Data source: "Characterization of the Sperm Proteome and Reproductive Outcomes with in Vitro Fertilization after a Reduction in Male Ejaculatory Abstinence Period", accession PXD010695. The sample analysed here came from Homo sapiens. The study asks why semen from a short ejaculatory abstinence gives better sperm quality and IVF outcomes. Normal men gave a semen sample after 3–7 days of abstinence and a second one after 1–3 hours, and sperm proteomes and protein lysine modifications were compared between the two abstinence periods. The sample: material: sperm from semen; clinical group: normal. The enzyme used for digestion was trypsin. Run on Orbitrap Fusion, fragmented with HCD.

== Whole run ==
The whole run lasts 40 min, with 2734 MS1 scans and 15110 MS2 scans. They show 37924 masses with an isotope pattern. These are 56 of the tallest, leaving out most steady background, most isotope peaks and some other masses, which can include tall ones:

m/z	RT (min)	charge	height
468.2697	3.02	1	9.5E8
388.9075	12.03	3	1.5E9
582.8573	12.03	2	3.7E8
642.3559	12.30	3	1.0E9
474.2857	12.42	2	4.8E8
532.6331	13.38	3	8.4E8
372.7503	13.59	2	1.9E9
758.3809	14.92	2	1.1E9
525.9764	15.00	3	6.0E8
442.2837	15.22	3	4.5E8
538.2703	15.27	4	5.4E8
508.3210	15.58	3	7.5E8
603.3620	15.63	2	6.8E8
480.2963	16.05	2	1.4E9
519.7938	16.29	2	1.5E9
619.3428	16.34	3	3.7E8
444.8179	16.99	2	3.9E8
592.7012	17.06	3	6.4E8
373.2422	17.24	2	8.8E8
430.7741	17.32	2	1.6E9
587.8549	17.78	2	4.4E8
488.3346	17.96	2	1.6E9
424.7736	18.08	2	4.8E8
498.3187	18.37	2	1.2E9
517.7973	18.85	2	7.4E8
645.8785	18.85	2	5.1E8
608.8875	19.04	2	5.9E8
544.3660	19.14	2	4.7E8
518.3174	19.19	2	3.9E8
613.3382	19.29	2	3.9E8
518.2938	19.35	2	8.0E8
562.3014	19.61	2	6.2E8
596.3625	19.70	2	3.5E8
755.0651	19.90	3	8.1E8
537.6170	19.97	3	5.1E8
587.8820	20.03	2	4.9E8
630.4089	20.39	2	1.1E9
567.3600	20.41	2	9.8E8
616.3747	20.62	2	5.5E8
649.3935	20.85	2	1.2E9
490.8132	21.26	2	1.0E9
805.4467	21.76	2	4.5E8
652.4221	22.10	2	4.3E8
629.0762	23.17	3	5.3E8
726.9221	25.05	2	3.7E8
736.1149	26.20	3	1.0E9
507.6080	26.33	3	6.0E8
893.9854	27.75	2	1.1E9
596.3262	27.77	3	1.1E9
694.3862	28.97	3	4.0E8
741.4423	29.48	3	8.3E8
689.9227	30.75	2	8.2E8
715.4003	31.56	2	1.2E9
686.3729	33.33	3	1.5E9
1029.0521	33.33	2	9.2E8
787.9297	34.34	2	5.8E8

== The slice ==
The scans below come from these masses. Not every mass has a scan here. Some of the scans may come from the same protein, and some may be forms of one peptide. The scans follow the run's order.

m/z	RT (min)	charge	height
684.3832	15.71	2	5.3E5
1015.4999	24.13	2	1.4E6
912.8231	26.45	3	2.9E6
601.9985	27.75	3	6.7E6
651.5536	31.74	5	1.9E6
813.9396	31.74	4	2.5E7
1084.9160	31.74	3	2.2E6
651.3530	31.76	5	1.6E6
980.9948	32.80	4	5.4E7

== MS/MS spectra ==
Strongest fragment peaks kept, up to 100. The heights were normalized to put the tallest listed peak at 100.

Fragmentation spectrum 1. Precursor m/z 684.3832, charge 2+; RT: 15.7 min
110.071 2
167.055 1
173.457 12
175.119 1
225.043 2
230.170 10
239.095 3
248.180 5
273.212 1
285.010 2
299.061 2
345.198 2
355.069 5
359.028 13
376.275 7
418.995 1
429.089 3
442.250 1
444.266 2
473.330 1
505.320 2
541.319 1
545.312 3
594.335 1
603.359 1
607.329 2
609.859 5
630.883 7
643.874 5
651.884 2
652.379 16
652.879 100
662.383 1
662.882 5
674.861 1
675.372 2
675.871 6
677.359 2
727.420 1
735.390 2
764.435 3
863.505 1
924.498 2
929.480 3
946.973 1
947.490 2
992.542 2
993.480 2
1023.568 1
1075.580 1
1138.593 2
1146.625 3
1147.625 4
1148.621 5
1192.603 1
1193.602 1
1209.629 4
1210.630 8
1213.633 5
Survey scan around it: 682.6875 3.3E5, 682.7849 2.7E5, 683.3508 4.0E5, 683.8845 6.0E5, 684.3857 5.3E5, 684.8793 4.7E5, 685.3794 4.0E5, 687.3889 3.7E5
Best candidate: (+229.16)-DVYQQEK(+229.16), strong, 90%
Matched peaks:
376.275	y1
505.320	y2
924.498	y5
1023.568	y6
345.198	b1
444.266	b2
607.329	b3
735.390	b4
675.372	p-H2O++
675.871	p-NH3++
230.170	intact tag

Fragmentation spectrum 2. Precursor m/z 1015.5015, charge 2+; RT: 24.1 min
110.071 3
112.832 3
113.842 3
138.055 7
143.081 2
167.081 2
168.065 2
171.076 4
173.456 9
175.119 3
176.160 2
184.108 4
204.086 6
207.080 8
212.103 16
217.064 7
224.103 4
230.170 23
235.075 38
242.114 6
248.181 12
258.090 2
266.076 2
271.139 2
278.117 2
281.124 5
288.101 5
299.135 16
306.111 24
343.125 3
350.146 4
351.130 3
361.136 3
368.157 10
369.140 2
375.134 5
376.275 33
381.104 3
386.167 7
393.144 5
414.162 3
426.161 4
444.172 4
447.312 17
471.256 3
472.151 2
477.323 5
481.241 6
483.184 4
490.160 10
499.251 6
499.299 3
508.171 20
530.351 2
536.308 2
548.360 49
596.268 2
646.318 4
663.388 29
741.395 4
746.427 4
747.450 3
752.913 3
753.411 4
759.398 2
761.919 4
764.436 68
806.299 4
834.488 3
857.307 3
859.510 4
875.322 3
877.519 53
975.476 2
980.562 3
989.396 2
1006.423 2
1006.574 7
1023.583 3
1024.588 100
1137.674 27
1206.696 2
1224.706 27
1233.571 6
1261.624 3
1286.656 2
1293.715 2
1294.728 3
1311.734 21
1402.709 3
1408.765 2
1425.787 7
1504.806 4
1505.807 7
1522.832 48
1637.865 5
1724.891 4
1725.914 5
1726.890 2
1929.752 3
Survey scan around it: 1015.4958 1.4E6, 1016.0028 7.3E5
Best candidate: M(+15.99)SASDPNSSIFLTDTAK(+229.16), very strong, 99%
Matched peaks:
376.275	y1
447.312	y2
548.360	y3
663.388	y4
764.436	y5
877.519	y6
1024.588	y7
1137.674	y8
1224.706	y9
1311.734	y10
1425.787	y11
1522.832	y12
761.919	y12++
1637.865	y13
1724.891	y14
235.075	b2
306.111	b3
393.144	b4
508.171	b5
806.299	b8
1006.423	b10
530.351	y3-H2O
746.427	y5-H2O
859.510	y6-H2O
1006.574	y7-H2O
1206.696	y9-H2O
1293.715	y10-H2O
1408.765	y11-NH3
1505.807	y12-NH3
752.913	y12-H2O++
753.411	y12-NH3++
171.076	b2-CH4SO
217.064	b2-H2O
242.114	b3-CH4SO
288.101	b3-H2O
375.134	b4-H2O
444.172	b5-CH4SO
490.160	b5-H2O
875.322	b9-H2O
989.396	b10-NH3
207.080	a2
278.117	a3
184.108	internal PN-CO
212.103	internal PN
281.124	internal PNS-H2O
299.135	internal PNS
361.136	internal SASD
386.167	internal PNSS
414.162	internal SDPN
499.251	internal PNSSI
646.318	internal PNSSIF
230.170	intact tag
1294.728	y10-H2O 13C

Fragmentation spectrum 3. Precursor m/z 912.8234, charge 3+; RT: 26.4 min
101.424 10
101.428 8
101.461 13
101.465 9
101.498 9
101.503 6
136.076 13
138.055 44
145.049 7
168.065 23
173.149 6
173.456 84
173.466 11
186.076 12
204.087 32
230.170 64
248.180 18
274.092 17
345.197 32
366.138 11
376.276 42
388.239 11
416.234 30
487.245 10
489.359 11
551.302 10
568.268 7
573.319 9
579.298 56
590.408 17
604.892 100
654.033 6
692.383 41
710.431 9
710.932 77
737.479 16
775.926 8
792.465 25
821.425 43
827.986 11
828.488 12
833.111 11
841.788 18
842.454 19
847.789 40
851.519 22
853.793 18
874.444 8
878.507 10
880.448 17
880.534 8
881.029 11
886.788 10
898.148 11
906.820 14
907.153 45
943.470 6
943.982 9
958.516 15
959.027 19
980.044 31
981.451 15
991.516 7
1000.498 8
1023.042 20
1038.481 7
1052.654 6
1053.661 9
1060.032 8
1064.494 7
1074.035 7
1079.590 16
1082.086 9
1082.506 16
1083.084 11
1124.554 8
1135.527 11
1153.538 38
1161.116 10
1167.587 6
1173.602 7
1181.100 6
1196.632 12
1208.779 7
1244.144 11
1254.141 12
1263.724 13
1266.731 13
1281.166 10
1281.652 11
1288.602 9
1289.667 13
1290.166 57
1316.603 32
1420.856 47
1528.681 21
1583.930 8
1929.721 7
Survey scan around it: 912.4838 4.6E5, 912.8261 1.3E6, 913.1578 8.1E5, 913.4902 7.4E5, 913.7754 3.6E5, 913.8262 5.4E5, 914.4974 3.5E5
Best candidate: (+229.16)-DAYIEC(+57.02)TAYPDK(+229.16)NFTLK(+229.16), very strong, 99%
Matched peaks:
376.276	y1
489.359	y2
590.408	y3
737.479	y4
851.519	y5
1208.779	y6
604.892	y6++
1420.856	y8
710.932	y8++
1583.930	y9
792.465	y9++
827.986	y10++
878.507	y11++
958.516	y12++
1023.042	y13++
1079.590	y14++
1161.116	y15++
1196.632	y16++
345.197	b1
416.234	b2
579.298	b3
692.383	b4
821.425	b5
981.451	b6
1082.506	b7
1153.538	b8
1316.603	b9
1528.681	b11
943.470	b12++
1000.498	b13++
1074.035	b14++
1124.554	b15++
1181.100	b16++
1064.494	b7-H2O
1135.527	b8-H2O
388.239	a2
551.302	a3
1288.602	a9
906.820	p-H2O+++
907.153	p-NH3+++
136.076	Imm-Y
230.170	intact tag
828.488	y10++ 13C
959.027	y12++ 13C

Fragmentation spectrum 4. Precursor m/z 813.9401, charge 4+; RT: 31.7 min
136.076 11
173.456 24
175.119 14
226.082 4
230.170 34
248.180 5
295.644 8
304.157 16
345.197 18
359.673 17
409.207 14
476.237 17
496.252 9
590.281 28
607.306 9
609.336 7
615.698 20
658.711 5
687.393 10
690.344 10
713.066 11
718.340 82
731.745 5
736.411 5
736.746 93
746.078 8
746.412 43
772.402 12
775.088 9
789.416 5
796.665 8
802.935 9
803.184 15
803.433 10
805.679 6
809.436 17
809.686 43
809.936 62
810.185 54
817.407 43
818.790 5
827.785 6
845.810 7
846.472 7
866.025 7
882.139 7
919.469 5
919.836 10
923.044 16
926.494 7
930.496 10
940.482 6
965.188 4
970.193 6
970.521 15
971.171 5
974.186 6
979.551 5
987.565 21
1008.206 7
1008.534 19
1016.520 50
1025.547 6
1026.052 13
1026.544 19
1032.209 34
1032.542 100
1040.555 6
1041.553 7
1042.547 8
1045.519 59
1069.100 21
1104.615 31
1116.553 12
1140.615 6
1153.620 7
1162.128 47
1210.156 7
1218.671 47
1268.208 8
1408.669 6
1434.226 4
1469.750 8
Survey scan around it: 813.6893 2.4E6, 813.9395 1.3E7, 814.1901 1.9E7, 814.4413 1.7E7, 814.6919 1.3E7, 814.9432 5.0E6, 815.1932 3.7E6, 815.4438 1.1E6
Best candidate: (+229.16)-DMNQVLDAYENK(+229.16)K(+229.16)PFYLYTGR, very strong, 99%
Matched peaks:
175.119	y1
496.252	y4
609.336	y5
772.402	y6
919.469	y7
1016.520	y8
687.393	y9++
866.025	y10++
923.044	y11++
615.698	y11+++
987.565	y12++
658.711	y12+++
1069.100	y13++
713.066	y13+++
1104.615	y14++
736.746	y14+++
1162.128	y15++
775.088	y15+++
1218.671	y16++
1268.208	y17++
845.810	y17+++
970.193	y20+++
345.197	b1
476.237	b2
590.281	b3
718.340	b4
817.407	b5
930.496	b6
1045.519	b7
1116.553	b8
1408.669	b10
940.482	b12++
746.412	b13+++
827.785	b15+++
882.139	b16+++
919.836	b17+++
974.186	b18+++
1153.620	y15-NH3++
1210.156	y16-NH3++
690.344	a4
789.416	a5
809.436	p-H2O++++
809.686	p-NH3++++
136.076	Imm-Y
230.170	intact tag
809.936	p-NH3++++ 13C
810.185	p-NH3++++ 13C2
970.521	y20+++ 13C

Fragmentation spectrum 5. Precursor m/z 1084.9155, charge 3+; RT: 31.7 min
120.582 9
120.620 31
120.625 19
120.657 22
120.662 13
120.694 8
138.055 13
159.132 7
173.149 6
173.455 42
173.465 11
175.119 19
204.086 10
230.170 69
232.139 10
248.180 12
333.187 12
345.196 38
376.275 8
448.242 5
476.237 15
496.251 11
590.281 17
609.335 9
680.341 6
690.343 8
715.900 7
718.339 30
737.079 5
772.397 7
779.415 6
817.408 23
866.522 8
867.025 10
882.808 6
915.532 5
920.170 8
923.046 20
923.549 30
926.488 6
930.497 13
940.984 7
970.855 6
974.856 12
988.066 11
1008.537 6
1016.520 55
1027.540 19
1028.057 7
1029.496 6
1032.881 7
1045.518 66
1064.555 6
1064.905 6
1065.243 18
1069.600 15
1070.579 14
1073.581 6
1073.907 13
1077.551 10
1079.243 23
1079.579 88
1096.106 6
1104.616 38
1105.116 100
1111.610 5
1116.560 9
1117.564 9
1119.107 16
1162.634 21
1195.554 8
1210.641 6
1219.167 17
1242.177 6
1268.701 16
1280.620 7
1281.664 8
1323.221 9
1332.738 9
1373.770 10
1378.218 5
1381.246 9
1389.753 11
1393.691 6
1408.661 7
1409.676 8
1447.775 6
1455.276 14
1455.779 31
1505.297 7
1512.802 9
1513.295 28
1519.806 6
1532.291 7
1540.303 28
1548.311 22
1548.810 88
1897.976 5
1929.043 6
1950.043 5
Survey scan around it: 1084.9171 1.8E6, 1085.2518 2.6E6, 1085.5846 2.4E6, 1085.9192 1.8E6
Same neutral mass as scan 4, in a different charge state and at about the same time. The peaks in common include that scan's b10, y1, y4, y5, y6, y8, y11++ and y14++.
Best candidate: (+229.16)-DMNQVLDAYENK(+229.16)K(+229.16)PFYLYTGR, very strong, 99%
Matched peaks:
175.119	y1
232.139	y2
333.187	y3
496.251	y4
609.335	y5
772.397	y6
1016.520	y8
1373.770	y9
923.046	y11++
1104.616	y14++
345.196	b1
476.237	b2
590.281	b3
718.339	b4
817.408	b5
930.497	b6
1045.518	b7
1116.560	b8
1408.661	b10
1119.107	b13++
1096.106	y14-NH3++
1323.221	y18-H2O++
448.242	a2
690.343	a4
1079.243	p-NH3+++
230.170	intact tag
923.549	y11++ 13C
1117.564	b8 13C
1409.676	b10 13C

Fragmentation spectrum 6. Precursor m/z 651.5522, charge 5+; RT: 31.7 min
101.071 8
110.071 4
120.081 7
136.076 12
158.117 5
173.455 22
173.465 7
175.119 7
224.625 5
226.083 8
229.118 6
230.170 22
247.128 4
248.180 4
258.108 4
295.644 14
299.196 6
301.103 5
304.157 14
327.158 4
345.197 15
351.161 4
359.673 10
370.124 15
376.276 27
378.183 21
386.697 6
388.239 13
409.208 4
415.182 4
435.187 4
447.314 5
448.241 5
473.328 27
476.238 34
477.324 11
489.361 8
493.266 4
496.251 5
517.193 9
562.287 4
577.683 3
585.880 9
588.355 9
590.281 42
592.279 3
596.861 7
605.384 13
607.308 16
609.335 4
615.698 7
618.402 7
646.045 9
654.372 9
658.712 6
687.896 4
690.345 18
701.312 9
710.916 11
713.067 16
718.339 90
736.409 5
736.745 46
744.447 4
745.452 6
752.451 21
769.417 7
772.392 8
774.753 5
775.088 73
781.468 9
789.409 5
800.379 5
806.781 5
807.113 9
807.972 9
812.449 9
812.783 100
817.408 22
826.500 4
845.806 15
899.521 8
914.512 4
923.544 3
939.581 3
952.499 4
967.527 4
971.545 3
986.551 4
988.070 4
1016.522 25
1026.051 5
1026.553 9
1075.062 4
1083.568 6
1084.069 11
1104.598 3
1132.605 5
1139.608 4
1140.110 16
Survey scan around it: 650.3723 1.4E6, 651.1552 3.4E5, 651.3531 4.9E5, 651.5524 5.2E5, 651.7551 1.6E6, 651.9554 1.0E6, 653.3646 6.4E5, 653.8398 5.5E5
Best candidate: (+229.16)-DMNQVLDAYENK(+229.16)K(+229.16)PFYLYTGR as its M+1 isotope, moderate, 75%; or (+229.16)-DMNQVLDAYEN(+0.98)K(+229.16)K(+229.16)PFYLYTGR, very weak, 25%
A deamidated peptide is hard to tell from a heavier isotope of the unmodified one.
Matched peaks (first sequence):
175.119	y1
496.251	y4
609.335	y5
772.392	y6
1016.522	y8
577.683	y10+++
615.698	y11+++
658.712	y12+++
713.067	y13+++
736.745	y14+++
775.088	y15+++
812.783	y16+++
845.806	y17+++
345.197	b1
476.238	b2
590.281	b3
718.339	b4
817.408	b5
701.312	b4-NH3
800.379	b5-NH3
448.241	a2
562.287	a3
690.345	a4
789.409	a5
229.118	internal LD
101.071	Imm-Q
120.081	Imm-F
136.076	Imm-Y
230.170	intact tag

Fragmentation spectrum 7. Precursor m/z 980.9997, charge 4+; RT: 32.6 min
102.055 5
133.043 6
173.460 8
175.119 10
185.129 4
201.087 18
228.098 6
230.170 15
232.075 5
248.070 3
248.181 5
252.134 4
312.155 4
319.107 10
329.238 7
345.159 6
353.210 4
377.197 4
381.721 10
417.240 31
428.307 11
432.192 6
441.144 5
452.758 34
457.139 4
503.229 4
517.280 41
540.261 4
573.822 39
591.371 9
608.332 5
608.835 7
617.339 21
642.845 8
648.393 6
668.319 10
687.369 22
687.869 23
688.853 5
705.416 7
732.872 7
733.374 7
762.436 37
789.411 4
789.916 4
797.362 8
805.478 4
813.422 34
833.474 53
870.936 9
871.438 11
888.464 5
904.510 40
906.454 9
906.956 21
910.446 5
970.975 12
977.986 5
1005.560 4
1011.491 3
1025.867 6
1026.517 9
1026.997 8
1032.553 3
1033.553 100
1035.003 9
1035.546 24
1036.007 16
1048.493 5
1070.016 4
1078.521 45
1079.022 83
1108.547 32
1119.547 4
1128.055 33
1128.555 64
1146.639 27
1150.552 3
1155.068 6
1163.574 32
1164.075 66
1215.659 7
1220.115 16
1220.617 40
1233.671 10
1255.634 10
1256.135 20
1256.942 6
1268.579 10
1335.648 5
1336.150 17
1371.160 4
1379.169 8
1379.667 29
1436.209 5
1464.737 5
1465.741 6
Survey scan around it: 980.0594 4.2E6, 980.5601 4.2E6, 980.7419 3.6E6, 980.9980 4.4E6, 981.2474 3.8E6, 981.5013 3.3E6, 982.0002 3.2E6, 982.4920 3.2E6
Best candidate: no reliable match

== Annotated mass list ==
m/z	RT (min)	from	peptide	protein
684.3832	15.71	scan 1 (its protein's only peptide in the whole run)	(+229.16)-DVYQQEK(+229.16)	ATP2C1 (rests on one peptide)
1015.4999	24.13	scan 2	M(+15.99)SASDPNSSIFLTDTAK(+229.16)	WARS1
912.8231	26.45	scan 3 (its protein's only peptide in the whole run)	(+229.16)-DAYIEC(+57.02)TAYPDK(+229.16)NFTLK(+229.16)	DNAI3 (rests on one peptide)
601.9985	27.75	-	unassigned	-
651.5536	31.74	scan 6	(+229.16)-DMNQVLDAYENK(+229.16)K(+229.16)PFYLYTGR as its M+1 isotope (uncertain)	WARS1
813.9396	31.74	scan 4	(+229.16)-DMNQVLDAYENK(+229.16)K(+229.16)PFYLYTGR	WARS1
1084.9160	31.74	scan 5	(+229.16)-DMNQVLDAYENK(+229.16)K(+229.16)PFYLYTGR	WARS1
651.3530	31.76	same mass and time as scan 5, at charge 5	(+229.16)-DMNQVLDAYENK(+229.16)K(+229.16)PFYLYTGR	WARS1
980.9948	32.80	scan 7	unassigned	-

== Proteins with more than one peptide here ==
- Scans 2, 4, 5 and 6: 2 peptides of Tryptophan--tRNA ligase, cytoplasmic (WARS1, P23381). These scans cover residues 142-162 and 350-366 of its 471 residues.